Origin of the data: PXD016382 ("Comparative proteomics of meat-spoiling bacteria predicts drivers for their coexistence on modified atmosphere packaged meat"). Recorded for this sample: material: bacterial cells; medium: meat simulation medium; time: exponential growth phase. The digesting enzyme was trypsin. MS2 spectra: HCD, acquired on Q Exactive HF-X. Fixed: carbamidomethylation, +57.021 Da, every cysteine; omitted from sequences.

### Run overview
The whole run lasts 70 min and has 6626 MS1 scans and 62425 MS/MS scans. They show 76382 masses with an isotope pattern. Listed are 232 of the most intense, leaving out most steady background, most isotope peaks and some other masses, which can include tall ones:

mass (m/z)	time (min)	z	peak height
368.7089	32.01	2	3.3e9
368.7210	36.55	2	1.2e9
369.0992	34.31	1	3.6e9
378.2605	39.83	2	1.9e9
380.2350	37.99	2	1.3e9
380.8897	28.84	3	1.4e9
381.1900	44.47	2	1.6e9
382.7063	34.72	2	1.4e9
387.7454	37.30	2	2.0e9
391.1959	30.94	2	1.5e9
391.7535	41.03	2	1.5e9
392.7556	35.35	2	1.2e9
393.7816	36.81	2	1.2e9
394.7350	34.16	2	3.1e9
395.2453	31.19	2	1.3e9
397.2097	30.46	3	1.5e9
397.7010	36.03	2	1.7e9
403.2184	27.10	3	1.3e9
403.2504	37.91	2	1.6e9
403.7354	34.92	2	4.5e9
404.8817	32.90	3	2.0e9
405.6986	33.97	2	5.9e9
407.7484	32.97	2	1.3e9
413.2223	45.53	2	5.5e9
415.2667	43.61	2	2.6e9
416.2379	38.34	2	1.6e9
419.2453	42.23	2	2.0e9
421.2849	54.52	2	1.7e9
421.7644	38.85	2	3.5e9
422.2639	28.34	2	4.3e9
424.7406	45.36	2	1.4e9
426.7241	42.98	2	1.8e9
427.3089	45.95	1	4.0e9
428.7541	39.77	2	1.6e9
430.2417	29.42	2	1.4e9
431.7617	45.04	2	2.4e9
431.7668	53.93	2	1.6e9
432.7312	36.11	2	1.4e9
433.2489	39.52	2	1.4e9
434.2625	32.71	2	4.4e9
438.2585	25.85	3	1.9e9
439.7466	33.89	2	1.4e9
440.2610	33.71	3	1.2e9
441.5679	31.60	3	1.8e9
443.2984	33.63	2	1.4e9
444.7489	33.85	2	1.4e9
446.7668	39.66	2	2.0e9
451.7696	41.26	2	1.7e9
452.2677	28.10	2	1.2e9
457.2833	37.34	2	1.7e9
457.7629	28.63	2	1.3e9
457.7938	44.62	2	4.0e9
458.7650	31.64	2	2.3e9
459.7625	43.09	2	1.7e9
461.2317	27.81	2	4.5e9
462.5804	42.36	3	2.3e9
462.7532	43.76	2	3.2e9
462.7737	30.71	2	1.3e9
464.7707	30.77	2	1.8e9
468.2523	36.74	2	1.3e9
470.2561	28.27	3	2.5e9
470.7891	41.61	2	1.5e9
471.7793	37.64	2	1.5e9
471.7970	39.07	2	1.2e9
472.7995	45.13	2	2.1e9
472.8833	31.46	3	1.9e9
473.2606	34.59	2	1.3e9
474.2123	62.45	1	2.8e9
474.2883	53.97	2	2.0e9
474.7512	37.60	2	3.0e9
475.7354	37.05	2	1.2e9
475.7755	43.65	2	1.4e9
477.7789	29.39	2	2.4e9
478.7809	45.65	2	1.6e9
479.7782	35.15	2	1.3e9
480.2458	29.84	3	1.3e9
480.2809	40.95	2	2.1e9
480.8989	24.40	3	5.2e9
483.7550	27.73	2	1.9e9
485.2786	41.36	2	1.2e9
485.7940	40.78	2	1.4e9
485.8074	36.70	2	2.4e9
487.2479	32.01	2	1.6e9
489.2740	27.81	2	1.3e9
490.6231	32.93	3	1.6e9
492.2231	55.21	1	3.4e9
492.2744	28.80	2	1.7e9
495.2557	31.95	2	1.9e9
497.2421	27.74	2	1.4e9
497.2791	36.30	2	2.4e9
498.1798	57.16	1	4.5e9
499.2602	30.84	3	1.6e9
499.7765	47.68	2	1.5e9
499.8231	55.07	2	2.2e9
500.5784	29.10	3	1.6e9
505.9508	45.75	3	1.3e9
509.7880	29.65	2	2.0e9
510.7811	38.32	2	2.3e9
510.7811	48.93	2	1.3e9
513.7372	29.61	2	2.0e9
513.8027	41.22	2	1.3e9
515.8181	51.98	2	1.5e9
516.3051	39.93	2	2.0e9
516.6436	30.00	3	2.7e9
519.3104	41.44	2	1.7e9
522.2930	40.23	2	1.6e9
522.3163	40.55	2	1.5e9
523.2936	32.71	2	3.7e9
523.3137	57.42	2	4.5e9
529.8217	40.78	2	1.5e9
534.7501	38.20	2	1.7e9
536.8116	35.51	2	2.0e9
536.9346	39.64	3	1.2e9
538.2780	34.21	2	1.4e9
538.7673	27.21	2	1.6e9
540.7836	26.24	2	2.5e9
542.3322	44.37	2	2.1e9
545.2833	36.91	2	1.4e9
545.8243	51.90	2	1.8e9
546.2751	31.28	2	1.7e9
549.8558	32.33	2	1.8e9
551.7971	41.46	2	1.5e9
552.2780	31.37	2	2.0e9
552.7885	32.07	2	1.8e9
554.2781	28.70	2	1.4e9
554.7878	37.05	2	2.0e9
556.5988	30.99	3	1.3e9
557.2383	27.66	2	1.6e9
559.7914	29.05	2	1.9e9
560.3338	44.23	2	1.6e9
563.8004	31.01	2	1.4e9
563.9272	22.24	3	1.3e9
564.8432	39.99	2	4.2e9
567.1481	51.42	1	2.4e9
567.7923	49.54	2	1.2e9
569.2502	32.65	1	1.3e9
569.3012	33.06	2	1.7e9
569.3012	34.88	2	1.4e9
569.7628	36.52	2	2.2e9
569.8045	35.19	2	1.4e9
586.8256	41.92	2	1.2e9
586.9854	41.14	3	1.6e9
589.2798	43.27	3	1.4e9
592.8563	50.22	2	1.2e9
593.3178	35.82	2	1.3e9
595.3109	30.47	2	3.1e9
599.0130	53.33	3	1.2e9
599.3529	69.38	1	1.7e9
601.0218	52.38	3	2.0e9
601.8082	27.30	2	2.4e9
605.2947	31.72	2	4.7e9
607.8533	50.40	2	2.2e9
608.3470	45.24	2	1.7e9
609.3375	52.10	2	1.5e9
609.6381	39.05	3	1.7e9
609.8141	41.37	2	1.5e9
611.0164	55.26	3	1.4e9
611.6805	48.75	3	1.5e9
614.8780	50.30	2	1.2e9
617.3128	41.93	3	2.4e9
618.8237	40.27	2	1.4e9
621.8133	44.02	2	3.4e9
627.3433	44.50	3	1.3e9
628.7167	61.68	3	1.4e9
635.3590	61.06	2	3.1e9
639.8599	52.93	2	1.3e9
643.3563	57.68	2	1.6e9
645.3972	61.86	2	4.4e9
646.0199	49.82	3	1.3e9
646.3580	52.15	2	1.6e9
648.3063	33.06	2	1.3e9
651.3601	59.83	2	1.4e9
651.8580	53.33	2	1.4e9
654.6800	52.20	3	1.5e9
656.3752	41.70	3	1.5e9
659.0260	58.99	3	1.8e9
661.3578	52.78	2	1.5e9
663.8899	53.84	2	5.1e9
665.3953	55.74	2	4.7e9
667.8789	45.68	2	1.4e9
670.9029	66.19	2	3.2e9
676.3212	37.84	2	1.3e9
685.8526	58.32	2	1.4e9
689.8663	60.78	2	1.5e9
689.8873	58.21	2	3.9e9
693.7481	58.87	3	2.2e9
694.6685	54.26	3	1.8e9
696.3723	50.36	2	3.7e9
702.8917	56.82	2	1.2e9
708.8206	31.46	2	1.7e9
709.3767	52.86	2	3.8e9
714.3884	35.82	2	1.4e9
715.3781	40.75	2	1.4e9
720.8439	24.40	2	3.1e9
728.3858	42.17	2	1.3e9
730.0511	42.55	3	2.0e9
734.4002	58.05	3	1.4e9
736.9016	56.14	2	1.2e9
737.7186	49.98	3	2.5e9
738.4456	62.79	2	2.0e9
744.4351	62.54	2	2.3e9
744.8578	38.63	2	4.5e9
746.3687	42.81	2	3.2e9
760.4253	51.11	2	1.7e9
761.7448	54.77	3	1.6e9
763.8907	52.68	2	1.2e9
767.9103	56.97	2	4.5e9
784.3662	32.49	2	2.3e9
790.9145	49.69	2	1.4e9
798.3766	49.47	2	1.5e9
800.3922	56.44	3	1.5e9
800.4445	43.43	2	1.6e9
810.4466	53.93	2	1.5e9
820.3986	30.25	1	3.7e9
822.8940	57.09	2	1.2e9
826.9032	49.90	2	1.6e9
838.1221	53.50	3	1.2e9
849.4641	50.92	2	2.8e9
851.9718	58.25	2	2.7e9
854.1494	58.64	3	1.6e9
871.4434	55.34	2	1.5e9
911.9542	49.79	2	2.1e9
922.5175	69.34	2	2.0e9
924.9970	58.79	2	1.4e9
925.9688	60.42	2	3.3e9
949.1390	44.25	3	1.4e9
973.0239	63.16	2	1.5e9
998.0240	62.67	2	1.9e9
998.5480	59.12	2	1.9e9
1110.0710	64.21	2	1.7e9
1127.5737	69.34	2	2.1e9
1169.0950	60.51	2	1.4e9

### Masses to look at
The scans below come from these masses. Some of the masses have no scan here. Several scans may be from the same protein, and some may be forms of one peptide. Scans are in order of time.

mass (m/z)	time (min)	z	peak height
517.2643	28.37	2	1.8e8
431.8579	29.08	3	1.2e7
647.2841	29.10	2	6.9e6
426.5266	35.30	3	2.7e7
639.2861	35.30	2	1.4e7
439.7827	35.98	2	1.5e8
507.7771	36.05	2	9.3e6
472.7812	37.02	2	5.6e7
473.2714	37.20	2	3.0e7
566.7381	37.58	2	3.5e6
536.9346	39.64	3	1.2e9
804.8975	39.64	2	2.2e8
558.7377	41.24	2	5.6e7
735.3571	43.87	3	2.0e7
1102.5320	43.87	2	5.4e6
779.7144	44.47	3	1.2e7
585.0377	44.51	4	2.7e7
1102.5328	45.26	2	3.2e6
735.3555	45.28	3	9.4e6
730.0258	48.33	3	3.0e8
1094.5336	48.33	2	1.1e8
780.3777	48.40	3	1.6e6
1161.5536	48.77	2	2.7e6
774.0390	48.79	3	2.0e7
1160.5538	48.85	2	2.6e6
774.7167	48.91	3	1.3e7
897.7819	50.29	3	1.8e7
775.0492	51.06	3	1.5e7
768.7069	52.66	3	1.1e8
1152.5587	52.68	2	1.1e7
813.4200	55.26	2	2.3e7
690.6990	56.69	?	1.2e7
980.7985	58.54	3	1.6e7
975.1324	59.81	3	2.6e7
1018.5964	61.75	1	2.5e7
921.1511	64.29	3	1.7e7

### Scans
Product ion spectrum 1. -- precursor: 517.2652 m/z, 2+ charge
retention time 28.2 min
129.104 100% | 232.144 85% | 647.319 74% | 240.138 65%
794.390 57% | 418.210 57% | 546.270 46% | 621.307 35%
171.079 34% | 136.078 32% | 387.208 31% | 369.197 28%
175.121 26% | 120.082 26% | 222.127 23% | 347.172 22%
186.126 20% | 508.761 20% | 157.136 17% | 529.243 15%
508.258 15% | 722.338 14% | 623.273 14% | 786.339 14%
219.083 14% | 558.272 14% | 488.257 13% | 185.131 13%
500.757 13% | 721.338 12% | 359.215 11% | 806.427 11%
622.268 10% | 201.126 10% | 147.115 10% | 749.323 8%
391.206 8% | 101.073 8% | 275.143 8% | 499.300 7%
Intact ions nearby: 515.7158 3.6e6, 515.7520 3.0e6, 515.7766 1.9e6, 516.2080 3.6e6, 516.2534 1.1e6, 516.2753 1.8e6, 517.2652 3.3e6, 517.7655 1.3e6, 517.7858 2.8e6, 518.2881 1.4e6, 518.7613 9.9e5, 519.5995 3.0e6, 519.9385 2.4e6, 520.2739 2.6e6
Best candidate: [Gln->pyro-Glu]-QKFTQADGR
Confidence: confident, 99%
Peak annotations: 101.073 [Imm-Q] | 120.082 [Imm-F] | 175.121 [y1] | 222.127 [b2-H2O] | 232.144 [y2] | 240.138 [b2] | 347.172 [y3] | 359.215 [a3] | 369.197 [b3-H2O] | 387.208 [b3] | 418.210 [y4] | 488.257 [b4] | 508.258 [precursor-H2O++] | 529.243 [y5-NH3] | 546.270 [y5] | 647.319 [y6] | 794.390 [y7]

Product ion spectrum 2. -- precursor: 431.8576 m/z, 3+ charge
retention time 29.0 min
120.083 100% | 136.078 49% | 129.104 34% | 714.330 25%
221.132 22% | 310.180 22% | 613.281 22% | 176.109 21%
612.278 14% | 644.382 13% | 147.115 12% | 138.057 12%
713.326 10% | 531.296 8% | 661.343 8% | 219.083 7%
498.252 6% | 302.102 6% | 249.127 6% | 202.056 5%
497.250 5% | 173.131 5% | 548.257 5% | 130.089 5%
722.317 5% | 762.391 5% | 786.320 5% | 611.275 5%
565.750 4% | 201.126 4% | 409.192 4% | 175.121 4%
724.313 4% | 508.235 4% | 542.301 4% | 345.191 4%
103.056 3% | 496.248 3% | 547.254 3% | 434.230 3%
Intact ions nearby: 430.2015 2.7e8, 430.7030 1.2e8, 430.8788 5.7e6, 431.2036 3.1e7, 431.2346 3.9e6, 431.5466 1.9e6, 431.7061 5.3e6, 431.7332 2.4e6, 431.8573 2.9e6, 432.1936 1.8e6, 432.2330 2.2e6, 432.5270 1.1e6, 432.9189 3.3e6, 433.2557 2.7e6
Best candidate: YDTKDDFSM[Oxidation]R
Confidence: probable, 90%
Peak annotations: 120.083 [Imm-F] | 136.078 [Imm-Y] | 175.121 [y1] | 345.191 [y3-CH4SO] | 409.192 [y3] | 508.235 [y8++] | 565.750 [y9++] | 722.317 [y6-CH4SO] | 786.320 [y6]

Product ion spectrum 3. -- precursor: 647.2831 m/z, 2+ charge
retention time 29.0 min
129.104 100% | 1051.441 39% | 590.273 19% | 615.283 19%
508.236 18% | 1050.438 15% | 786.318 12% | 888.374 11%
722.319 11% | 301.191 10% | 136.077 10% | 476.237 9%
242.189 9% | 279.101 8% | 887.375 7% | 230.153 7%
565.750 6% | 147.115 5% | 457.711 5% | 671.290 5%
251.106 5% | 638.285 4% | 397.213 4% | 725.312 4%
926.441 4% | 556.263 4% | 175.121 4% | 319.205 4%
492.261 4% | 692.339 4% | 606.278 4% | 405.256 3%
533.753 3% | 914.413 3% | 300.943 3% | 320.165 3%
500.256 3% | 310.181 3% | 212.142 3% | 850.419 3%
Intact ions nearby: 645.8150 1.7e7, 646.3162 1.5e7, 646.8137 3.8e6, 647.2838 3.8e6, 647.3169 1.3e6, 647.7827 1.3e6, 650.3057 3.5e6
Same neutral mass as scan 2, at another charge and at about the same time. Shared peaks include scan 2's y1, y6 and y9++.
Best candidate: YDTKDDFSM[Oxidation]R
Confidence: confident, 99%
Peak annotations: 136.077 [Imm-Y] | 175.121 [y1] | 251.106 [a2] | 279.101 [b2] | 457.711 [y7++] | 492.261 [y4-CH4SO] | 533.753 [y9-CH4SO++] | 556.263 [y4] | 565.750 [y9++] | 615.283 [precursor-CH4SO++] | 671.290 [y5] | 722.319 [y6-CH4SO] | 786.318 [y6] | 850.419 [y7-CH4SO] | 914.413 [y7]

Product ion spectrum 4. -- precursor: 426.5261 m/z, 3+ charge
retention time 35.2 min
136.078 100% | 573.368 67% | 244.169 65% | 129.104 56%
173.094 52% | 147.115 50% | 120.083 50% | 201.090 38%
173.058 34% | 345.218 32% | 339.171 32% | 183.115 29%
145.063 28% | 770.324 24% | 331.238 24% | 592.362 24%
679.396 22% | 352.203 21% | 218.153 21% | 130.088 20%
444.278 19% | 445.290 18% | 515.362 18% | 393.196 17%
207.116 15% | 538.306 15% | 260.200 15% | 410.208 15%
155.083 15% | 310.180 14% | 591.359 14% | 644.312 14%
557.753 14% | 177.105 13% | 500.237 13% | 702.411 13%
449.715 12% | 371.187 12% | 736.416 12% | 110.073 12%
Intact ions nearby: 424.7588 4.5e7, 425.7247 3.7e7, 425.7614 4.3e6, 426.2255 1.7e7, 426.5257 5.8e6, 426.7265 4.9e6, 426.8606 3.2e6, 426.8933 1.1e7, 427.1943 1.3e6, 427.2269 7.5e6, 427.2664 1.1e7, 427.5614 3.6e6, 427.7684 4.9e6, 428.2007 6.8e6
Compared with scan 2, this peptide measures about 15.99 Da lighter. Shifted by that mass, divided by the ion's charge: that scan's y3 to 393.196, y6 to 770.324, y8++ to 500.237, y9++ to 557.753.
Best candidate: YDTKDDFSMR
Confidence: confident, 99%
Peak annotations: 120.083 [Imm-F] | 136.078 [Imm-Y] | 393.196 [y3] | 449.715 [y7++] | 500.237 [y8++] | 557.753 [y9++] | 770.324 [y6]

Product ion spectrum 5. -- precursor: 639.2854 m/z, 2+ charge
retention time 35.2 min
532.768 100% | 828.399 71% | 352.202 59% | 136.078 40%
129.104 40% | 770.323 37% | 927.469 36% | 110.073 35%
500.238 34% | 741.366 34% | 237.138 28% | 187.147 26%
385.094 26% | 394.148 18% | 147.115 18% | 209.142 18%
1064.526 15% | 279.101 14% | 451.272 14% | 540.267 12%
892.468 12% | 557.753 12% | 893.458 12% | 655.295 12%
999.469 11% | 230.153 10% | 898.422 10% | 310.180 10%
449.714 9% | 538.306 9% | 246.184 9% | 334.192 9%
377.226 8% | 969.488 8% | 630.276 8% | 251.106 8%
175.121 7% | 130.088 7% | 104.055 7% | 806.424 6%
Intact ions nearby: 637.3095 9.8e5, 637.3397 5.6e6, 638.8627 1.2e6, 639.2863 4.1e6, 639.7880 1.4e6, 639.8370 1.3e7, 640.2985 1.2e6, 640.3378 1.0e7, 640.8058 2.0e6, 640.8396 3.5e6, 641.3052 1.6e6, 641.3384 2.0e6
The same neutral mass as scan 4, in a different charge state and at about the same time. Recurring here: scan 4's y6, y7++, y8++ and y9++.
Best candidate: YDTKDDFSMR
Confidence: confident, 99%
Peak annotations: 104.055 [Imm-M] | 136.078 [Imm-Y] | 175.121 [y1] | 251.106 [a2] | 279.101 [b2] | 449.714 [y7++] | 500.238 [y8++] | 540.267 [y4] | 557.753 [y9++] | 630.276 [precursor-H2O++] | 655.295 [y5] | 770.323 [y6] | 898.422 [y7] | 999.469 [y8]
Apparently also in the isolation window: TIHVSPGNYYK [z=2] - 147.115 [y1] | 310.180 [y2] | 352.202 [b3] | 451.272 [b4] | 538.306 [b5] | 741.366 [y6] | 806.424 [b8] | 828.399 [y7] | 927.469 [y8] | 969.488 [b9] | 1064.526 [y9]

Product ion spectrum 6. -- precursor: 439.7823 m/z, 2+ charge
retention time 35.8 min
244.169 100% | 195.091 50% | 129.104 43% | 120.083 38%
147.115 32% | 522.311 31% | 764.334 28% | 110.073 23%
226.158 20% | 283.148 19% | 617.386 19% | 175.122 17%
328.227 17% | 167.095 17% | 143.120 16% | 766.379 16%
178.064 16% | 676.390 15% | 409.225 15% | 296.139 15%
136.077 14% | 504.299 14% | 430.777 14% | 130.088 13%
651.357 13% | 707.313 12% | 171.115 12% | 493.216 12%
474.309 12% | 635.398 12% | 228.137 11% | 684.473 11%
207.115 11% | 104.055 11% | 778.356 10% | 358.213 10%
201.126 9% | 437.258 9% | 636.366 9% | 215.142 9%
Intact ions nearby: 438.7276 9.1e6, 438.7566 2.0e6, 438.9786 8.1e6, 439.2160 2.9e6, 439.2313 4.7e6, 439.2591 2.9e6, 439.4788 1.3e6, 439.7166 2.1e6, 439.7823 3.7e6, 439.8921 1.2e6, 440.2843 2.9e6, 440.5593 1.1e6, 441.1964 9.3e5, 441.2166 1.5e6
Best candidate: GHTLLIPK
Confidence: confident, 99%
Peak annotations: 110.073 [Imm-H] | 129.104 [y1-H2O] | 130.088 [y1-NH3] | 147.115 [y1] | 167.095 [a2] | 195.091 [b2] | 215.142 [int(TL)] | 226.158 [y2-H2O] | 244.169 [y2] | 296.139 [b3] | 328.227 [int(TLL)] | 409.225 [b4] | 430.777 [precursor-H2O++] | 504.299 [b5-H2O] | 522.311 [b5] | 617.386 [b6-H2O] | 635.398 [b6] | 684.473 [y6]

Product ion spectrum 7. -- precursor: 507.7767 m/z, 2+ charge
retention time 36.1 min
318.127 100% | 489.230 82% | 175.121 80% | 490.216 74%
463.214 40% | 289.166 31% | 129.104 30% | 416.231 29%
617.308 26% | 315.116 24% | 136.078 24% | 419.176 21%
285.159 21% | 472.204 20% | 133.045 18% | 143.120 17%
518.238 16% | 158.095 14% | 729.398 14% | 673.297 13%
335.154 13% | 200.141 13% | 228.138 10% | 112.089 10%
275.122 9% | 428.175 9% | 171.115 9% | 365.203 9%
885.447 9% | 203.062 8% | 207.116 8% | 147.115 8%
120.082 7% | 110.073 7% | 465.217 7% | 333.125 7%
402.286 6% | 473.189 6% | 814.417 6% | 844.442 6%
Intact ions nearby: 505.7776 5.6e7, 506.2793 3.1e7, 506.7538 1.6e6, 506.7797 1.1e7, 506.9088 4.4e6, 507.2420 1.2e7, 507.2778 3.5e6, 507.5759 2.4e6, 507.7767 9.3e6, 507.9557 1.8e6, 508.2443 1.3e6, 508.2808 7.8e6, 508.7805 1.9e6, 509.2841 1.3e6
Best candidate: GLNIVNN[Deamidated]NR
Confidence: possible, 60%
Next best: GLNIVN[Deamidated]NNR [unlikely, 25%]; GLNIVNNN[Deamidated]R [unlikely, 15%]
Positional isomers that this scan does not fully resolve.
Peak annotations for the first candidate: 112.089 [Imm-R-NH3] | 143.120 [a2] | 158.095 [y1-NH3] | 171.115 [b2] | 175.121 [y1] | 285.159 [b3] | 289.166 [y2] | 518.238 [y4] | 617.308 [y5] | 844.442 [y7]

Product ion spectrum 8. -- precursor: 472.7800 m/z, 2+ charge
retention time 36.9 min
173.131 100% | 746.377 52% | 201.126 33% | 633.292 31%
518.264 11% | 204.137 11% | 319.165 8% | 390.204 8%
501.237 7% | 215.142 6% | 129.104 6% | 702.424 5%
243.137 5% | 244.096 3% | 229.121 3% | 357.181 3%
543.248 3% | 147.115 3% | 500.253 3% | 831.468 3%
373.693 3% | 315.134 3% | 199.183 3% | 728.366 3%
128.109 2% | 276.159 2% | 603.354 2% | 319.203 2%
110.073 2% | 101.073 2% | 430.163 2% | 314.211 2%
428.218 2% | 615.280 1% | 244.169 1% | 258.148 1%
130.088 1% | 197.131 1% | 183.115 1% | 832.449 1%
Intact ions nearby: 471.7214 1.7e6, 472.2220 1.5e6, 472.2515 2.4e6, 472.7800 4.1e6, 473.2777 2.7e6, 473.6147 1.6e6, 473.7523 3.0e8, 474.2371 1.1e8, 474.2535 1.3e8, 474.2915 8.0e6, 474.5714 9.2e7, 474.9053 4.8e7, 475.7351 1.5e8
Best candidate: IEVNGITAK
Confidence: confident, 99%
Peak annotations: 129.104 [y1-H2O] | 130.088 [y1-NH3] | 147.115 [y1] | 201.126 [y2-NH3] | 215.142 [a2] | 243.137 [b2] | 314.211 [a3] | 319.203 [y3] | 603.354 [y6] | 702.424 [y7] | 831.468 [y8]

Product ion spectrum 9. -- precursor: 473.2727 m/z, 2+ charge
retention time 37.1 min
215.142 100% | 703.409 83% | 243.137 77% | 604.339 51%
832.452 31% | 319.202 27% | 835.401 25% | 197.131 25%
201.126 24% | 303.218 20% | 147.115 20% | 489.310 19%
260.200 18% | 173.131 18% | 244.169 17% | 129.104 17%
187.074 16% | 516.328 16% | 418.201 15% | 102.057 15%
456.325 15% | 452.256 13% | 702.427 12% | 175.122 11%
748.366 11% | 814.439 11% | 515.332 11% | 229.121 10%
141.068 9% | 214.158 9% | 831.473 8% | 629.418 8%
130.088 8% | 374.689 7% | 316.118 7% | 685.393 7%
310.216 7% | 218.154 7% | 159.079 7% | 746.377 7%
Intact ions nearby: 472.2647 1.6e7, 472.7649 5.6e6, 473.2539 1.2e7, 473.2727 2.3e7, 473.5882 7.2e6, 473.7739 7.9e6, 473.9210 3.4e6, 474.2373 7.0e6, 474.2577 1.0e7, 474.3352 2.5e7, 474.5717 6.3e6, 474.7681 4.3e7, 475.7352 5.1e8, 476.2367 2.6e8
Against scan 8, this peptide measures about 0.99 Da heavier. The peaks in common include that scan's b2, y1 and y3. Shifted by that mass: scan 8's y6 to 604.339, y7 to 703.409, y8 to 832.452.
Best candidate: IEVN[Deamidated]GITAK
Confidence: confident, 99%
Peak annotations: 102.057 [Imm-E] | 129.104 [y1-H2O] | 130.088 [y1-NH3] | 147.115 [y1] | 201.126 [y2-NH3] | 215.142 [a2] | 218.154 [y2] | 229.121 [int(EV)] | 243.137 [b2] | 319.202 [y3] | 489.310 [y5] | 604.339 [y6] | 685.393 [y7-H2O] | 703.409 [y7] | 814.439 [y8-H2O] | 832.452 [y8]

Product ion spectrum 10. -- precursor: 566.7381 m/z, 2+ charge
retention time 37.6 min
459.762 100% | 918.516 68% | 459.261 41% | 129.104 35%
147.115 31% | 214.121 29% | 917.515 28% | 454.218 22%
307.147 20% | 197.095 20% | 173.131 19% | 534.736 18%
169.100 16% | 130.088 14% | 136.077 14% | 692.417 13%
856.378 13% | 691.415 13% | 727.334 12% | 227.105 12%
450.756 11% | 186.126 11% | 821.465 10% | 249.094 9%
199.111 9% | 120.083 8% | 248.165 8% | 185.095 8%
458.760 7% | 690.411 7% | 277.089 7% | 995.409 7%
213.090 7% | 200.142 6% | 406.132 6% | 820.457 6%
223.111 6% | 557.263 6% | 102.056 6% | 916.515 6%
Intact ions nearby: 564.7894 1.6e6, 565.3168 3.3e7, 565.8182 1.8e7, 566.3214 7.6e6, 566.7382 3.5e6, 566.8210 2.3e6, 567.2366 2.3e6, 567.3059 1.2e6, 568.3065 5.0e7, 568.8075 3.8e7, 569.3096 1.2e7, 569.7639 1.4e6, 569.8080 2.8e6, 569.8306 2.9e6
Best candidate: M[Oxidation]EECIFCK
Confidence: probable, 90%
Peak annotations: 102.056 [Imm-E] | 120.083 [Imm-F] | 129.104 [y1-H2O] | 130.088 [y1-NH3] | 147.115 [y1] | 213.090 [b2-CH4SO] | 249.094 [a2] | 277.089 [b2] | 307.147 [y2] | 406.132 [b3] | 454.218 [y3] | 534.736 [precursor-CH4SO++] | 727.334 [y5] | 856.378 [y6]

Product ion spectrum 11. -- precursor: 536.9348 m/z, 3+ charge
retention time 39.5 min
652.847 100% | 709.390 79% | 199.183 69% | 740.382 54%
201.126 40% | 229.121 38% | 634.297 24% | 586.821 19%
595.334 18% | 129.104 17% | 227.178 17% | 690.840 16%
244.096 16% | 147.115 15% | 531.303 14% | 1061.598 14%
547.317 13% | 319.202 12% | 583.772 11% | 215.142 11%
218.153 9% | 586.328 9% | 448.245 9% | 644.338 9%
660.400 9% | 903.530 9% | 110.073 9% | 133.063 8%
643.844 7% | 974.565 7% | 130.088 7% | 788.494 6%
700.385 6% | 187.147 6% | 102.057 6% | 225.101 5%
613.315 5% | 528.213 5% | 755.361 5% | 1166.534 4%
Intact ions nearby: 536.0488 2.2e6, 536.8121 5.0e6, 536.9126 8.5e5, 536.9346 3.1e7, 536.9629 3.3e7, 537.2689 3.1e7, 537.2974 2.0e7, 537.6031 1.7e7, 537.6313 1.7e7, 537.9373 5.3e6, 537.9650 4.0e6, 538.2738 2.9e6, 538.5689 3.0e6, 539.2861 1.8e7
Best candidate: VEITSDSHPFYTGR
Confidence: probable, 90%
Peak annotations: 102.057 [Imm-E] | 110.073 [Imm-H] | 201.126 [a2] | 229.121 [b2] | 583.772 [y10++] | 634.297 [y11++] | 690.840 [y12++] | 740.382 [y6] | 755.361 [y13++] | 1166.534 [y10]

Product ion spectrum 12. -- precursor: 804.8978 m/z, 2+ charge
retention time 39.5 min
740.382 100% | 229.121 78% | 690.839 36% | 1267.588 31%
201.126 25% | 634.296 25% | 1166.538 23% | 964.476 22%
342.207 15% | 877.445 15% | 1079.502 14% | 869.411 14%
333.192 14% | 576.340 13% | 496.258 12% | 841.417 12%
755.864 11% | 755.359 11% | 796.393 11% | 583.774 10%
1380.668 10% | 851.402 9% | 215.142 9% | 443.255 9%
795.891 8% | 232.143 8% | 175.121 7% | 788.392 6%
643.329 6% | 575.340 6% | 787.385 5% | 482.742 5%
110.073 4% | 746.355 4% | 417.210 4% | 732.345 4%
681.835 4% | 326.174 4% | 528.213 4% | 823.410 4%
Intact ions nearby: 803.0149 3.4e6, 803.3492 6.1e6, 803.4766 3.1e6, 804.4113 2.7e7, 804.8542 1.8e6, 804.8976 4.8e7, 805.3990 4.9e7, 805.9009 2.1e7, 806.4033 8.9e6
Same neutral mass as scan 11, in a different charge state and at about the same time. Recurring here: that scan's b2, y6, y10, y10++, y11++, y12++ and y13++.
Best candidate: VEITSDSHPFYTGR
Confidence: confident, 99%
Peak annotations: 110.073 [Imm-H] | 175.121 [y1] | 201.126 [a2] | 215.142 [int(IT)] | 229.121 [b2] | 232.143 [y2] | 333.192 [y3] | 342.207 [b3] | 443.255 [b4] | 482.742 [y8++] | 496.258 [y4] | 583.774 [y10++] | 634.296 [y11++] | 643.329 [y5] | 681.835 [y12-H2O++] | 690.839 [y12++] | 732.345 [b7] | 740.382 [y6] | 746.355 [y13-H2O++] | 755.359 [y13++] | 755.864 [y13++ isotope] | 795.891 [precursor-H2O++] | 796.393 [precursor-H2O++ isotope] | 841.417 [a8] | 851.402 [b8-H2O] | 869.411 [b8] | 877.445 [y7] | 964.476 [y8] | 1079.502 [y9] | 1166.538 [y10] | 1267.588 [y11] | 1380.668 [y12]

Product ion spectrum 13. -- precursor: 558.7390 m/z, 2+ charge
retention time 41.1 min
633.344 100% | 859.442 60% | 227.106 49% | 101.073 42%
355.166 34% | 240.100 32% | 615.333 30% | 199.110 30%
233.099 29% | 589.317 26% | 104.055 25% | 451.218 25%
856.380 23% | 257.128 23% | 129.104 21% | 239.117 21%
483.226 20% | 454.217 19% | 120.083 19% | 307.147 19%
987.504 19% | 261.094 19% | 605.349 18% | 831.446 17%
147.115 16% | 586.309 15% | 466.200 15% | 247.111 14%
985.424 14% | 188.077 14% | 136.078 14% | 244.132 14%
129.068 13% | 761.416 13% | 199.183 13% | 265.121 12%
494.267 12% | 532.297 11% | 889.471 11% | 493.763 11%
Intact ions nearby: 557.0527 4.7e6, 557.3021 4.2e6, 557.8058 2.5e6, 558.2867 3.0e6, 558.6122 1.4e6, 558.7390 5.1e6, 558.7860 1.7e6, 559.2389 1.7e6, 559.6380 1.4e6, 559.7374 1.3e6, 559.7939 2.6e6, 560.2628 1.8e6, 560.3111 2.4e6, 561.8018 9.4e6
Against scan 10, the neutral mass is about 16.00 Da lighter. Shared peaks include scan 10's y1, y2, y3 and y6. Moved by the same mass: scan 10's b2 to 261.094.
Best candidate: MEECIFCK
Confidence: confident, 99%
Peak annotations: 104.055 [Imm-M] | 120.083 [Imm-F] | 129.104 [y1-H2O] | 147.115 [y1] | 233.099 [a2] | 261.094 [b2] | 307.147 [y2] | 454.217 [y3] | 856.380 [y6] | 985.424 [y7]

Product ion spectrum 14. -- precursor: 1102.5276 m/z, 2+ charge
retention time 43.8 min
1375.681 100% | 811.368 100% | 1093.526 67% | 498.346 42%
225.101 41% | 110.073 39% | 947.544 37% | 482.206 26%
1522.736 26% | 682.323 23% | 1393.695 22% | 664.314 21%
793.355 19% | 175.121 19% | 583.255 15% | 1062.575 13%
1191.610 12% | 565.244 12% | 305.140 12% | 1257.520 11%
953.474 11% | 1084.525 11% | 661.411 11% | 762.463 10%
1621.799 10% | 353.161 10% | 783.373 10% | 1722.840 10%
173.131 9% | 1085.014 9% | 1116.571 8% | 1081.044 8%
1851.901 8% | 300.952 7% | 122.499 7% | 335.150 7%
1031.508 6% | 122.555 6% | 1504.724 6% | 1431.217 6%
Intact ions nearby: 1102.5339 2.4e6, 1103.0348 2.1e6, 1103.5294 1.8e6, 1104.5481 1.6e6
Best candidate: HSQETVEW[Oxidation]EDGQTYPLIR
Confidence: probable, 90%
Peak annotations: 110.073 [Imm-H] | 175.121 [y1] | 225.101 [b2] | 335.150 [b3-H2O] | 353.161 [b3] | 482.206 [b4] | 498.346 [y4] | 565.244 [b5-H2O] | 583.255 [b5] | 661.411 [y5] | 664.314 [b6-H2O] | 682.323 [b6] | 762.463 [y6] | 783.373 [a7] | 793.355 [b7-H2O] | 811.368 [b7] | 947.544 [y8] | 1062.575 [y9] | 1093.526 [precursor-H2O++] | 1191.610 [y10] | 1257.520 [b10] | 1375.681 [y11-H2O] | 1393.695 [y11] | 1504.724 [y12-H2O] | 1522.736 [y12] | 1621.799 [y13] | 1851.901 [y15]

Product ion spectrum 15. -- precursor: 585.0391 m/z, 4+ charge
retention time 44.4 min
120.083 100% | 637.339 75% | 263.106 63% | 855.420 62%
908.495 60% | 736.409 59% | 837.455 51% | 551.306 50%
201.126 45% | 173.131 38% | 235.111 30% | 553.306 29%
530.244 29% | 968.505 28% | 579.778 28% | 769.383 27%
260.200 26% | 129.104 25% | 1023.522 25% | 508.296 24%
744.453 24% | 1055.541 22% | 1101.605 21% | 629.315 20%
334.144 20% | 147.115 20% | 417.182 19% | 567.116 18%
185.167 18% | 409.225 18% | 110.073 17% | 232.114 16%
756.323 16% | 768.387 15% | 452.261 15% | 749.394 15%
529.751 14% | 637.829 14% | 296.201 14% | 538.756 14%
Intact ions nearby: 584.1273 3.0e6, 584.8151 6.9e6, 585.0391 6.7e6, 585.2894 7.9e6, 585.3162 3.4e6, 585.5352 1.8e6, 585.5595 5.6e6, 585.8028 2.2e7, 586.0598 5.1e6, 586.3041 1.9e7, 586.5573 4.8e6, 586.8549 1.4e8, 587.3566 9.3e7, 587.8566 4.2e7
Best candidate: QGIHPDYHQVVFM[Oxidation]DTTTGFK
Confidence: probable, 90%
Peak annotations: 110.073 [Imm-H] | 120.083 [Imm-F] | 129.104 [y1-H2O] | 147.115 [y1] | 452.261 [y4] | 529.751 [b9-H2O++] | 530.244 [b9-NH3++] | 538.756 [b9++] | 553.306 [y5] | 579.778 [b10-NH3++] | 629.315 [b11-NH3++] | 637.829 [b11++] | 769.383 [y7]
Apparently also in the isolation window: FDATVEVAYR [z=2] - 263.106 [b2] | 334.144 [b3] | 409.225 [y3] | 508.296 [y4] | 637.339 [y5] | 736.409 [y6] | 837.455 [y7] | 908.495 [y8] | 1023.522 [y9]

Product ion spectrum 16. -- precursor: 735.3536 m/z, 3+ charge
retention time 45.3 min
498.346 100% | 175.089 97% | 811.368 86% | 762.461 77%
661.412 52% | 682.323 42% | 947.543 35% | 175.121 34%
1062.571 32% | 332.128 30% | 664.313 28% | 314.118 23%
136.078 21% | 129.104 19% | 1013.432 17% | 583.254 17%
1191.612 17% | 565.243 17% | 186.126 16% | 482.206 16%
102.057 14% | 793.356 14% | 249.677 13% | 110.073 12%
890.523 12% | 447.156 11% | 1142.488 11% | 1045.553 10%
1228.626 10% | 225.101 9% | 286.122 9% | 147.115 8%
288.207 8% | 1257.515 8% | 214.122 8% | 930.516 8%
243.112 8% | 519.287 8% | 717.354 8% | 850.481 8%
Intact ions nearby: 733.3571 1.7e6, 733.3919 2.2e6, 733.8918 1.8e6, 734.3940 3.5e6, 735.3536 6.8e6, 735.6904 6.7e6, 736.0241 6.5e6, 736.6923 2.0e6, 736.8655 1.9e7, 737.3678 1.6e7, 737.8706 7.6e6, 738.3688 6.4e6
Same neutral mass as scan 14, at another charge. The peaks in common include that scan's b10, y1, y4, y5, y6, y8, y9 and y10.
Best candidate: HSQETVEW[Oxidation]EDGQTYPLIR
Confidence: probable, 90%
Peak annotations: 102.057 [Imm-E] | 110.073 [Imm-H] | 136.078 [Imm-Y] | 175.121 [y1] | 225.101 [b2] | 249.677 [y4++] | 288.207 [y2] | 314.118 [int(EW[Oxidation]-H2O)] | 332.128 [int(EW[Oxidation])] | 447.156 [int(W[Oxidation]ED)] | 482.206 [b4] | 498.346 [y4] | 565.243 [b5-H2O] | 583.254 [b5] | 661.412 [y5] | 664.313 [b6-H2O] | 682.323 [b6] | 762.461 [y6] | 793.356 [b7-H2O] | 811.368 [b7] | 890.523 [y7] | 930.516 [y8-NH3] | 947.543 [y8] | 1045.553 [y9-NH3] | 1062.571 [y9] | 1142.488 [b9] | 1191.612 [y10] | 1257.515 [b10]

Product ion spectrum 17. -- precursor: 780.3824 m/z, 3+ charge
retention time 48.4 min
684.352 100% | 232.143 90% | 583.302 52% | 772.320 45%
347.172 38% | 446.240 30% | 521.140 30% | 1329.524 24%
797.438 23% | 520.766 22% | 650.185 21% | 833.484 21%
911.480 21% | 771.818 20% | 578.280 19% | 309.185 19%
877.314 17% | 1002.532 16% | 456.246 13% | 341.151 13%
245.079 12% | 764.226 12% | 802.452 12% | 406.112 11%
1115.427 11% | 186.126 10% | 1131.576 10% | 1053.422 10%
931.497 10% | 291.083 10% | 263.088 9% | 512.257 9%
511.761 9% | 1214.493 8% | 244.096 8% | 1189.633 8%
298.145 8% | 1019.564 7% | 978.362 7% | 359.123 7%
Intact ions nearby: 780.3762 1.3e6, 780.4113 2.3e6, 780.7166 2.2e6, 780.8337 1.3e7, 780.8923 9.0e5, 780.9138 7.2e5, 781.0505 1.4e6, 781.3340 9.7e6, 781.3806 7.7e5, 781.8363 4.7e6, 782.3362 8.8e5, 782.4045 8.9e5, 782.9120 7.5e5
Best candidate: FGNHM[Oxidation]ADYTPDQLSTVAQSIK
Confidence: possible, 60%
Peak annotations: 833.484 [y8] | 1053.422 [b9] | 1189.633 [y11]

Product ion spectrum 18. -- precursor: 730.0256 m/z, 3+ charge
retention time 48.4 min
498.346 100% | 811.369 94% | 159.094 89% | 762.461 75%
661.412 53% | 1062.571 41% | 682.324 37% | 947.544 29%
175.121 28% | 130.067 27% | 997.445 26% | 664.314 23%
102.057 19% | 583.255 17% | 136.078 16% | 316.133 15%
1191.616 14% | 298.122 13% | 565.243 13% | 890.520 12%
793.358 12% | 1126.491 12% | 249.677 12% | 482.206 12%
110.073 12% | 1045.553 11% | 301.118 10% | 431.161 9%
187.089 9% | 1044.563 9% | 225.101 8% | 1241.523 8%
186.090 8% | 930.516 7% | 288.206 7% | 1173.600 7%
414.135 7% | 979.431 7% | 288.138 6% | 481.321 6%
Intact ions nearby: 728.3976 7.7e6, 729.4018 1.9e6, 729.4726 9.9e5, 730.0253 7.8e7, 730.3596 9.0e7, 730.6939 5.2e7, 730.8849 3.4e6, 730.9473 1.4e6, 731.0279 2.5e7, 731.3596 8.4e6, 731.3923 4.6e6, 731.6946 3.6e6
Relative to scan 16, this peptide measures about 15.98 Da lighter. The peaks in common include that scan's y4, y4++, y5, y6, y7, y8, y9 and y10. Shifted by that mass: scan 16's b9 to 1126.491, b10 to 1241.523.
Best candidate: HSQETVEWEDGQTYPLIR
Confidence: confident, 99%
Peak annotations: 102.057 [Imm-E] | 110.073 [Imm-H] | 136.078 [Imm-Y] | 159.094 [Imm-W] | 175.121 [y1] | 186.090 [int(GQ)] | 225.101 [b2] | 249.677 [y4++] | 288.138 [int(EW-CO)] | 288.206 [y2] | 298.122 [int(EW-H2O)] | 301.118 [int(DGQ)] | 316.133 [int(EW)] | 431.161 [int(WED)] | 481.321 [y4-NH3] | 482.206 [b4] | 498.346 [y4] | 565.243 [b5-H2O] | 583.255 [b5] | 661.412 [y5] | 664.314 [b6-H2O] | 682.324 [b6] | 762.461 [y6] | 793.358 [b7-H2O] | 811.369 [b7] | 890.520 [y7] | 930.516 [y8-NH3] | 947.544 [y8] | 979.431 [b8-H2O] | 997.445 [b8] | 1044.563 [y9-H2O] | 1045.553 [y9-NH3] | 1062.571 [y9] | 1126.491 [b9] | 1173.600 [y10-H2O] | 1191.616 [y10] | 1241.523 [b10]

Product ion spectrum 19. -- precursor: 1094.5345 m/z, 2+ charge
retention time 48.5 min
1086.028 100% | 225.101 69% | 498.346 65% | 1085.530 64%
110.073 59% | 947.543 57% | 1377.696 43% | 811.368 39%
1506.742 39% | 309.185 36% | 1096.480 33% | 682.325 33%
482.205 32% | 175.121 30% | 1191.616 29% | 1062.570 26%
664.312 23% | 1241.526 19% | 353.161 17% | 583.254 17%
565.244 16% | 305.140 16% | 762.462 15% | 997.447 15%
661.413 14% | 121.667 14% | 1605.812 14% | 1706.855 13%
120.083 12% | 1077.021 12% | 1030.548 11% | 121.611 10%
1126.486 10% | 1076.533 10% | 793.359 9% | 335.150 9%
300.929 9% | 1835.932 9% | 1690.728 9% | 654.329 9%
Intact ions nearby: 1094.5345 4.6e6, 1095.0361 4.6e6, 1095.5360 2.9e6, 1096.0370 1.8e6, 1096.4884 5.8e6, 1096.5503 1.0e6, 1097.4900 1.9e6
The same neutral mass as scan 18, in a different charge state and at about the same time. The peaks in common include that scan's b10, y1, y4, y5, y6, y8, y9 and y10.
Best candidate: HSQETVEWEDGQTYPLIR
Confidence: confident, 99%
Peak annotations: 110.073 [Imm-H] | 175.121 [y1] | 225.101 [b2] | 335.150 [b3-H2O] | 353.161 [b3] | 482.205 [b4] | 498.346 [y4] | 565.244 [b5-H2O] | 583.254 [b5] | 654.329 [a6] | 661.413 [y5] | 664.312 [b6-H2O] | 682.325 [b6] | 762.462 [y6] | 793.359 [b7-H2O] | 811.368 [b7] | 947.543 [y8] | 997.447 [b8] | 1062.570 [y9] | 1085.530 [precursor-H2O++] | 1086.028 [precursor-NH3++] | 1126.486 [b9] | 1191.616 [y10] | 1241.526 [b10] | 1377.696 [y11] | 1506.742 [y12] | 1605.812 [y13] | 1690.728 [b14] | 1706.855 [y14]

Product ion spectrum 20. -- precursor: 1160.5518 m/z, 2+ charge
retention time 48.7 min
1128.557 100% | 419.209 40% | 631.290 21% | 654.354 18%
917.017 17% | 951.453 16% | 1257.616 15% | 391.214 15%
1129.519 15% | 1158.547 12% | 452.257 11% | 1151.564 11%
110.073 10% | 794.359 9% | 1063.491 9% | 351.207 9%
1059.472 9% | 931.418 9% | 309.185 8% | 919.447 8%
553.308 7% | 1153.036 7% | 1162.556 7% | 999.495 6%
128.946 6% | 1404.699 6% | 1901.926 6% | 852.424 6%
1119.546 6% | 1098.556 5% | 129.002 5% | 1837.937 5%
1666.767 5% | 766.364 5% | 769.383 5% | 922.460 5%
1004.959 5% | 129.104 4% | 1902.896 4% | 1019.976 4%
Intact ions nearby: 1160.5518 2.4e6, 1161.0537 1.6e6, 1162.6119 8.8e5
Compared with scan 15, the neutral mass is about 17.04 Da lighter. Recurring here: that scan's y4, y5 and y7.
Best candidate: [Gln->pyro-Glu]-QGIHPDYHQVVFM[Oxidation]DTTTGFK
Confidence: confident, 99%
Peak annotations: 110.073 [Imm-H] | 129.104 [y1-H2O] | 351.207 [y3] | 391.214 [a4] | 419.209 [b4] | 452.257 [y4] | 553.308 [y5] | 631.290 [b6] | 654.354 [y6] | 766.364 [a7] | 769.383 [y7] | 794.359 [b7] | 852.424 [y8-CH4SO] | 919.447 [y16-CH4SO++] | 931.418 [b8] | 951.453 [y16++] | 999.495 [y9-CH4SO] | 1004.959 [b18-H2O++] | 1019.976 [y17++] | 1059.472 [b9] | 1063.491 [y9] | 1098.556 [y10-CH4SO] | 1128.557 [precursor-CH4SO++] | 1158.547 [b10] | 1162.556 [y10] | 1257.616 [b11] | 1404.699 [b12] | 1666.767 [b14]

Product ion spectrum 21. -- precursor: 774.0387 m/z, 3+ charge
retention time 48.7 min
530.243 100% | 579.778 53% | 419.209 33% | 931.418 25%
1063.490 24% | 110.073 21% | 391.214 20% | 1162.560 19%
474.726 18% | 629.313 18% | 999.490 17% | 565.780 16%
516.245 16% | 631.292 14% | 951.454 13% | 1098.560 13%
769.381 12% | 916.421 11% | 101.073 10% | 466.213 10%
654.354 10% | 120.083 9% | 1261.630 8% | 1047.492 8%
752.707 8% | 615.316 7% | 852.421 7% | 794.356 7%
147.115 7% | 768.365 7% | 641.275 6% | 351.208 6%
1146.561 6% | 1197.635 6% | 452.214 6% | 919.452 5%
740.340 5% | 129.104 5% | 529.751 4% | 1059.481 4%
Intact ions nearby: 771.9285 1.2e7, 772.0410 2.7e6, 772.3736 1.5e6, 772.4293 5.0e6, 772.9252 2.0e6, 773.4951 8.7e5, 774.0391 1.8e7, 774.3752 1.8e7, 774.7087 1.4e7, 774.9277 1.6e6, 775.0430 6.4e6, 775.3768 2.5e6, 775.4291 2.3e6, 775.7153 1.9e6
The same neutral mass as scan 20, in a different charge state and at about the same time. The peaks in common include that scan's b8, b9, y3, y6, y7, y9, y10 and y16++.
Best candidate: [Gln->pyro-Glu]-QGIHPDYHQVVFM[Oxidation]DTTTGFK
Confidence: confident, 99%
Peak annotations: 101.073 [Imm-Q] | 110.073 [Imm-H] | 120.083 [Imm-F] | 129.104 [y1-H2O] | 147.115 [y1] | 351.208 [y3] | 391.214 [a4] | 419.209 [b4] | 466.213 [b8++] | 530.243 [b9++] | 579.778 [b10++] | 629.313 [b11++] | 631.292 [b6] | 641.275 [int(PDYHQ)] | 654.354 [y6] | 752.707 [precursor-CH4SO+++] | 768.365 [precursor-NH3+++] | 769.381 [y7] | 794.356 [b7] | 852.421 [y8-CH4SO] | 916.421 [y8] | 919.452 [y16-CH4SO++] | 931.418 [b8] | 951.454 [y16++] | 999.490 [y9-CH4SO] | 1059.481 [b9] | 1063.490 [y9] | 1098.560 [y10-CH4SO] | 1162.560 [y10] | 1197.635 [y11-CH4SO] | 1261.630 [y11]

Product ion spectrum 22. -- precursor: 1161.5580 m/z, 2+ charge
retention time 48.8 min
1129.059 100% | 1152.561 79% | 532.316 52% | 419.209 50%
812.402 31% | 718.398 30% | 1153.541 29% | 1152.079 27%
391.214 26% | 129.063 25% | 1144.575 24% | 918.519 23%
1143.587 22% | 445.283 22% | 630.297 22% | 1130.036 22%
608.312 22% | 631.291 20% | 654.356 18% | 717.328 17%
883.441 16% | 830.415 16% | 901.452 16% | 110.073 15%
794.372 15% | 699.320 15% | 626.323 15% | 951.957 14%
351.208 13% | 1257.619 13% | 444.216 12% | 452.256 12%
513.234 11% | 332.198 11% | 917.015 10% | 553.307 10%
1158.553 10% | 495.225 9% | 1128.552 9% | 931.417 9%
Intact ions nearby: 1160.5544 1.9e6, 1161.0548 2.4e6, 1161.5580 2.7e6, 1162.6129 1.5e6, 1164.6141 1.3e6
Best candidate: QGIHPDYHQ[Deamidated]VVFMDTTTGFK
Confidence: unlikely, 30%
Next best: Q[Deamidated]GIHPDYHQVVFMDTTTGFK [unlikely, 10%]; QGIHPDYHQVVFMDTTTGFK picked at isotope +1 [unlikely, 10%]
Peak annotations for the first candidate: 110.073 [Imm-H] | 351.208 [y3] | 419.209 [b4-NH3] | 452.256 [y4] | 553.307 [y5] | 630.297 [b6-H2O] | 631.291 [b6-NH3] | 654.356 [y6] | 931.417 [b8-NH3] | 1128.552 [y10-H2O] | 1152.561 [precursor-H2O++] | 1158.553 [b10-H2O] | 1257.619 [b11-H2O]

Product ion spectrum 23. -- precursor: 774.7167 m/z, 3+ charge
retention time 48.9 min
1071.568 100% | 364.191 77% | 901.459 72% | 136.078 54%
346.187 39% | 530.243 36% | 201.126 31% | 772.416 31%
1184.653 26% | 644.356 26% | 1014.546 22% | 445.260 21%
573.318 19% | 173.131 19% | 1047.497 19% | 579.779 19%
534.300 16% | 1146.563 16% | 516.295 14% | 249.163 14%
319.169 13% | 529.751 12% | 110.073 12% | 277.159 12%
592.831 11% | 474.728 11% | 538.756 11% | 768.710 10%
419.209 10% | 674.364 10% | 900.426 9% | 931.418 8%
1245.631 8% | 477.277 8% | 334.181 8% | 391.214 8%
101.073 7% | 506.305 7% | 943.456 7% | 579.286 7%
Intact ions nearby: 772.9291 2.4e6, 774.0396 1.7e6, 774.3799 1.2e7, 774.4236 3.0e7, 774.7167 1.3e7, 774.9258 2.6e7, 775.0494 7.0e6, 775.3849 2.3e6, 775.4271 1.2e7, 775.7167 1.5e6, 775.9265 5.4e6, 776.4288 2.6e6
Best candidate: QGIHPDYHQVVFMDTTTGFK picked at isotope +1
Confidence: probable, 90%
Peak annotations: 101.073 [a1] | 110.073 [Imm-H] | 136.078 [Imm-Y] | 277.159 [y2-NH3] | 319.169 [y6-NH3++] | 334.181 [y3-NH3] | 419.209 [b4-NH3] | 474.728 [b8++] | 529.751 [b9-H2O++] | 530.243 [b9-NH3++] | 538.756 [b9++] | 579.286 [b10-H2O++] | 579.779 [b10-NH3++] | 768.710 [precursor-NH3+++] | 900.426 [y8] | 931.418 [b8-NH3] | 943.456 [y16++] | 1047.497 [y9] | 1146.563 [y10] | 1245.631 [y11]

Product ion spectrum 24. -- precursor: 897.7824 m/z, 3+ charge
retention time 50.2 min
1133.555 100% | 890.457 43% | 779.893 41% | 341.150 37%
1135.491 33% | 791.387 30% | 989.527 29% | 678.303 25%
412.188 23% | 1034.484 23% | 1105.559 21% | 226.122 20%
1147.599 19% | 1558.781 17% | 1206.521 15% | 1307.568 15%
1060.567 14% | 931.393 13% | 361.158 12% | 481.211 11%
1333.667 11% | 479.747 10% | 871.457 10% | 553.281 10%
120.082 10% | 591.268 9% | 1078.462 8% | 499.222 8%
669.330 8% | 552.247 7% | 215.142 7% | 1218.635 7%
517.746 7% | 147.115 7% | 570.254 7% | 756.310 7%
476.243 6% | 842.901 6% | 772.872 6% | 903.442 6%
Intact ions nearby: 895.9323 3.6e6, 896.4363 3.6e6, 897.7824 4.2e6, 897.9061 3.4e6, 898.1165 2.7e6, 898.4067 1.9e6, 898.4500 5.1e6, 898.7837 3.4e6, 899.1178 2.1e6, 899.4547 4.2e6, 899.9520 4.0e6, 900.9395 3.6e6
Best candidate: no peptide assigned

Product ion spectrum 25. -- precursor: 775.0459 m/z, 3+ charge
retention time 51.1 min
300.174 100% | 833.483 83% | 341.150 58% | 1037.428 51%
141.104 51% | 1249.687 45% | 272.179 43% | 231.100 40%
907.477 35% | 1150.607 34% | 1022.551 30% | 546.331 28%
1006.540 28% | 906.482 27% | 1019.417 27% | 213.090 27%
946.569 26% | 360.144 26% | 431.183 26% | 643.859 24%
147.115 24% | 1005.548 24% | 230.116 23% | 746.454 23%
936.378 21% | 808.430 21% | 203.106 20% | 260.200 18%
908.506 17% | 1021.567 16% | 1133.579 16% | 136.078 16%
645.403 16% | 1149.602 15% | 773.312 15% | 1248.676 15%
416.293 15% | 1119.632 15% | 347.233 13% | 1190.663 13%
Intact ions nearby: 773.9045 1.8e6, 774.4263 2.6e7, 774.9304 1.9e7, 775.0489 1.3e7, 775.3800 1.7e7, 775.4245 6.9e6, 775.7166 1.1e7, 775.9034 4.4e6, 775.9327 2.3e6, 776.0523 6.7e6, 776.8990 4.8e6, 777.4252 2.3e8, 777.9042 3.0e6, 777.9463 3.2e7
Best candidate: FGNHMADYTPDQLSTVAQSIK
Confidence: probable, 90%
Peak annotations: 136.078 [Imm-Y] | 147.115 [y1] | 260.200 [y2] | 341.150 [int(PDQ)] | 347.233 [y3] | 546.331 [y5] | 643.859 [y12++] | 645.403 [y6] | 746.454 [y7] | 773.312 [b7] | 833.483 [y8] | 936.378 [b8] | 946.569 [y9] | 1019.417 [b9-H2O] | 1037.428 [b9]
Apparently also in the isolation window: IWVQNVNYDGVIK [z=2] - 300.174 [b2] | 416.293 [y4] | 808.430 [y7] | 1149.602 [y10] | 1248.676 [y11]

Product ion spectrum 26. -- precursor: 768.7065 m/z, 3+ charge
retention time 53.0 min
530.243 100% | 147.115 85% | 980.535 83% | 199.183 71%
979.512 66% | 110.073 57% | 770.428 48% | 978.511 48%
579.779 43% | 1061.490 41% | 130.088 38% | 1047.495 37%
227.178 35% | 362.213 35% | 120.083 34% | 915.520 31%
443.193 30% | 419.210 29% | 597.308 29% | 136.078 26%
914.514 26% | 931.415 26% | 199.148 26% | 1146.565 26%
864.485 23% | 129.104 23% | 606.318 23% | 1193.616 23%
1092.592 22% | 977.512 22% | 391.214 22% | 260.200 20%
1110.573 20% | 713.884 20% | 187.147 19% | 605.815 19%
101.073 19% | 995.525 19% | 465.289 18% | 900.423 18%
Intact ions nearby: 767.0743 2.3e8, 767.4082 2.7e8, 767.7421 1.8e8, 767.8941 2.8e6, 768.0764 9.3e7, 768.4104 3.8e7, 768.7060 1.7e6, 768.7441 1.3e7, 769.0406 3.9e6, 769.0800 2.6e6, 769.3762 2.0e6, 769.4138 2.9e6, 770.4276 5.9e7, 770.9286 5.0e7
Compared with scan 20, the neutral mass is about 15.99 Da lighter. The peaks in common include scan 20's b4 and b8. Moved by the same mass: scan 20's y9 to 1047.495, y10 to 1146.565.
Best candidate: [Gln->pyro-Glu]-QGIHPDYHQVVFMDTTTGFK
Confidence: probable, 90%
Peak annotations: 101.073 [Imm-Q] | 110.073 [Imm-H] | 120.083 [Imm-F] | 129.104 [y1-H2O] | 130.088 [y1-NH3] | 136.078 [Imm-Y] | 147.115 [y1] | 391.214 [a4] | 419.210 [b4] | 530.243 [b9++] | 579.779 [b10++] | 900.423 [y8] | 931.415 [b8] | 1047.495 [y9] | 1146.565 [y10]

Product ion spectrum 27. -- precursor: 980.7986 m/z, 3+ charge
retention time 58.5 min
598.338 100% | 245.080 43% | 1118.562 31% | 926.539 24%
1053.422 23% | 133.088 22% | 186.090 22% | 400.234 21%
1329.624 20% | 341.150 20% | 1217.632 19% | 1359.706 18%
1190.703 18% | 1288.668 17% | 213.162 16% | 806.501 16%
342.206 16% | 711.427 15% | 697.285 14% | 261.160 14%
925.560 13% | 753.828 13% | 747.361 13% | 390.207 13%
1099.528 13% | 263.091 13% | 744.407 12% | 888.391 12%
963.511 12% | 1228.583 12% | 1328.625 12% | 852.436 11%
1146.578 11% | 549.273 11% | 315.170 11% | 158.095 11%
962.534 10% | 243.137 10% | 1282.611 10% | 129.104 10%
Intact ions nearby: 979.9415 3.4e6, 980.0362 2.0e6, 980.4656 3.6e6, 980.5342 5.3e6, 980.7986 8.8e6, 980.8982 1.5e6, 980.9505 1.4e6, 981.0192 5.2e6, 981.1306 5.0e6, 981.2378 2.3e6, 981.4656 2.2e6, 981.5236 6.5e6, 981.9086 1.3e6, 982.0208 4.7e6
Best candidate: FGNHM[Oxidation]ADYTPDQLSTVAQSIKNELED picked at isotope +1
Confidence: probable, 90%
Peak annotations: 245.080 [y2-H2O] | 263.091 [y2] | 341.150 [int(PDQ)] | 697.285 [b12++] | 747.361 [y6] | 753.828 [b13++] | 888.391 [b16-H2O++] | 1053.422 [b9] | 1146.578 [y10] | 1282.611 [b23++]

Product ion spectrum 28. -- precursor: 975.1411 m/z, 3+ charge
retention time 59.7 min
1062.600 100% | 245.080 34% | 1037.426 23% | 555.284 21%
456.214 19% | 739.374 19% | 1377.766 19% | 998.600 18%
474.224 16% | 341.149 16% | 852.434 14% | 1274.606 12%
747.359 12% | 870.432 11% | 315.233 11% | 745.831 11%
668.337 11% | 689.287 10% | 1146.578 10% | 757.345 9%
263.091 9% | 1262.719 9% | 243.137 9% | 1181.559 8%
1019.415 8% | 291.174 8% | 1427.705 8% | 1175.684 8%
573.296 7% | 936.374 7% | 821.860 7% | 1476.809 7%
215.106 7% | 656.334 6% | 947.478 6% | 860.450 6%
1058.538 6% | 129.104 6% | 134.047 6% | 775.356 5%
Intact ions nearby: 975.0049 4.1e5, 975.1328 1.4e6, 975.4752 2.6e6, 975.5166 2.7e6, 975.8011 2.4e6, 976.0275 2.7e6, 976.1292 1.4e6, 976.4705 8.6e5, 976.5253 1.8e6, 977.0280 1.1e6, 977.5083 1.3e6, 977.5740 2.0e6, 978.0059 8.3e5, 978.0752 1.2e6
Best candidate: FGNHMADYTPDQLSTVAQSIKNELED
Confidence: probable, 90%
Peak annotations: 134.047 [y1] | 245.080 [y2-H2O] | 263.091 [y2] | 341.149 [int(PDQ)] | 689.287 [b12++] | 745.831 [b13++] | 747.359 [y6] | 860.450 [y7] | 936.374 [b8] | 947.478 [y8] | 1019.415 [b9-H2O] | 1037.426 [b9] | 1146.578 [y10] | 1274.606 [b23++]
Apparently also in the isolation window: DVTGTVDSIPLIASSIM[Oxidation]SK [z=2] - 215.106 [b2] | 474.224 [b5] | 573.296 [b6] | 668.337 [y6] | 739.374 [y7] | 775.356 [b8] | 1062.600 [y10] | 1175.684 [y11] | 1262.719 [y12] | 1476.809 [y14]

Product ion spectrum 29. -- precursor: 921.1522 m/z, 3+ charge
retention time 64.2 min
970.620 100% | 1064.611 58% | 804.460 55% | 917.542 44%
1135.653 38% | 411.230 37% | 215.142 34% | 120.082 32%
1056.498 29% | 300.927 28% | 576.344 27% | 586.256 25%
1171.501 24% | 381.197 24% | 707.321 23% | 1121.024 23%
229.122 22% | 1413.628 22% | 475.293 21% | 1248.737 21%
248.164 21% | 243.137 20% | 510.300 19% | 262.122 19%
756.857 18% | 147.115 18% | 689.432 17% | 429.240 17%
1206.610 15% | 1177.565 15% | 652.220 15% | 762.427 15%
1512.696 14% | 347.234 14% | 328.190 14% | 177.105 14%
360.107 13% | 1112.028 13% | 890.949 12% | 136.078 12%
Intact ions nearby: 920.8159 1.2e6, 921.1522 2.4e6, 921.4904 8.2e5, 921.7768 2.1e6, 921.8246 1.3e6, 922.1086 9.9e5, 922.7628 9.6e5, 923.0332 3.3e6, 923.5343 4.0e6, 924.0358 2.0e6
Best candidate: EIPSHVVYEDEDVLAFLDITQVTK picked at isotope +1
Confidence: confident, 99%
Peak annotations: 120.082 [Imm-F] | 136.078 [Imm-Y] | 147.115 [y1] | 215.142 [a2] | 229.122 [int(LD)] | 243.137 [b2] | 248.164 [y2] | 328.190 [int(DVL)] | 347.234 [y3] | 360.107 [int(DED)] | 475.293 [y4] | 576.344 [y5] | 689.432 [y6] | 707.321 [b12++] | 756.857 [b13++] | 762.427 [b7] | 804.460 [y7] | 917.542 [y8] | 1064.611 [y9] | 1135.653 [y10] | 1248.737 [y11] | 1413.628 [b12] | 1512.696 [b13]

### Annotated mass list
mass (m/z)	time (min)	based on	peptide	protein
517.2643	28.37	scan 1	[Gln->pyro-Glu]-QKFTQADGR	rpmE2
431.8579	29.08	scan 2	YDTKDDFSM[Oxidation]R	HIT family protein (A0AAW9KD90)
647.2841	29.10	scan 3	YDTKDDFSM[Oxidation]R	HIT family protein (A0AAW9KD90)
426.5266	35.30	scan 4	YDTKDDFSMR	HIT family protein (A0AAW9KD90)
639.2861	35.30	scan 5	YDTKDDFSMR	HIT family protein (A0AAW9KD90)
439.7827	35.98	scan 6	GHTLLIPK	HIT family protein (A0AAW9KD90)
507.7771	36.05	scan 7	GLNIVNN[Deamidated]NR (site uncertain)	HIT family protein (A0AAW9KD90)
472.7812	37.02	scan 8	IEVNGITAK	rqcP
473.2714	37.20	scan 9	IEVN[Deamidated]GITAK	rqcP
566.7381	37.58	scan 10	M[Oxidation]EECIFCK	HIT family protein (A0AAW9KD90)
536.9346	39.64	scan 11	VEITSDSHPFYTGR	rpmE2
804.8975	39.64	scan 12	VEITSDSHPFYTGR	rpmE2
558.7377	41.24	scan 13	MEECIFCK	HIT family protein (A0AAW9KD90)
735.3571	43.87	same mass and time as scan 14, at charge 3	HSQETVEW[Oxidation]EDGQTYPLIR	rpmE2
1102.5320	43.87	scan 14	HSQETVEW[Oxidation]EDGQTYPLIR	rpmE2
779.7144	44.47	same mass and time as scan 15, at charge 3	QGIHPDYHQVVFM[Oxidation]DTTTGFK	rpmE2
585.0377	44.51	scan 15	QGIHPDYHQVVFM[Oxidation]DTTTGFK	rpmE2
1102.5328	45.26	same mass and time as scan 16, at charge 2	HSQETVEW[Oxidation]EDGQTYPLIR	rpmE2
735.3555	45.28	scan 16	HSQETVEW[Oxidation]EDGQTYPLIR	rpmE2
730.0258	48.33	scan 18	HSQETVEWEDGQTYPLIR	rpmE2
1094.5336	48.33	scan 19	HSQETVEWEDGQTYPLIR	rpmE2
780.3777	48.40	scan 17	FGNHM[Oxidation]ADYTPDQLSTVAQSIK (uncertain)	HIT family protein (A0AAW9KD90), if the peptide is right
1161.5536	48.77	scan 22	QGIHPDYHQ[Deamidated]VVFMDTTTGFK (only a guess)	rpmE2, if the peptide is right
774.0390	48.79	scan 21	[Gln->pyro-Glu]-QGIHPDYHQVVFM[Oxidation]DTTTGFK	rpmE2
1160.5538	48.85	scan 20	[Gln->pyro-Glu]-QGIHPDYHQVVFM[Oxidation]DTTTGFK	rpmE2
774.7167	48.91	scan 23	QGIHPDYHQVVFMDTTTGFK picked at isotope +1	rpmE2
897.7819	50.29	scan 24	unlabelled	-
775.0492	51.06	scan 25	FGNHMADYTPDQLSTVAQSIK	HIT family protein (A0AAW9KD90)
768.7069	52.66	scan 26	[Gln->pyro-Glu]-QGIHPDYHQVVFMDTTTGFK	rpmE2
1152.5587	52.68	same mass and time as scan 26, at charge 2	[Gln->pyro-Glu]-QGIHPDYHQVVFMDTTTGFK	rpmE2
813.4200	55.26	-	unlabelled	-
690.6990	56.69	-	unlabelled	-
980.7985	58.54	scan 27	FGNHM[Oxidation]ADYTPDQLSTVAQSIKNELED picked at isotope +1	HIT family protein (A0AAW9KD90)
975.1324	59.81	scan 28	FGNHMADYTPDQLSTVAQSIKNELED	HIT family protein (A0AAW9KD90)
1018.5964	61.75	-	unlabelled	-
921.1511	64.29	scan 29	EIPSHVVYEDEDVLAFLDITQVTK picked at isotope +1	HIT family protein (A0AAW9KD90)

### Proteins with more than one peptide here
- Scans 1, 11, 12, 14, 15, 16, 18, 19, 20, 21, 23 and 26: 4 peptides of Large ribosomal subunit protein bL31B (rpmE2, A0AAW9JW86). These scans cover residues 3-22 and 30-70 of its 87 residues. Scan 22 may belong here too.
- Scans 2, 3, 4, 5, 6, 7, 10, 13, 25, 27, 28 and 29: 7 peptides of HIT family protein (RAK27_15615, A0AAW9KD90). These scans cover residues 1-8, 13-44, 81-89 and 107-142 of its 142 residues. Scan 17 may belong here too.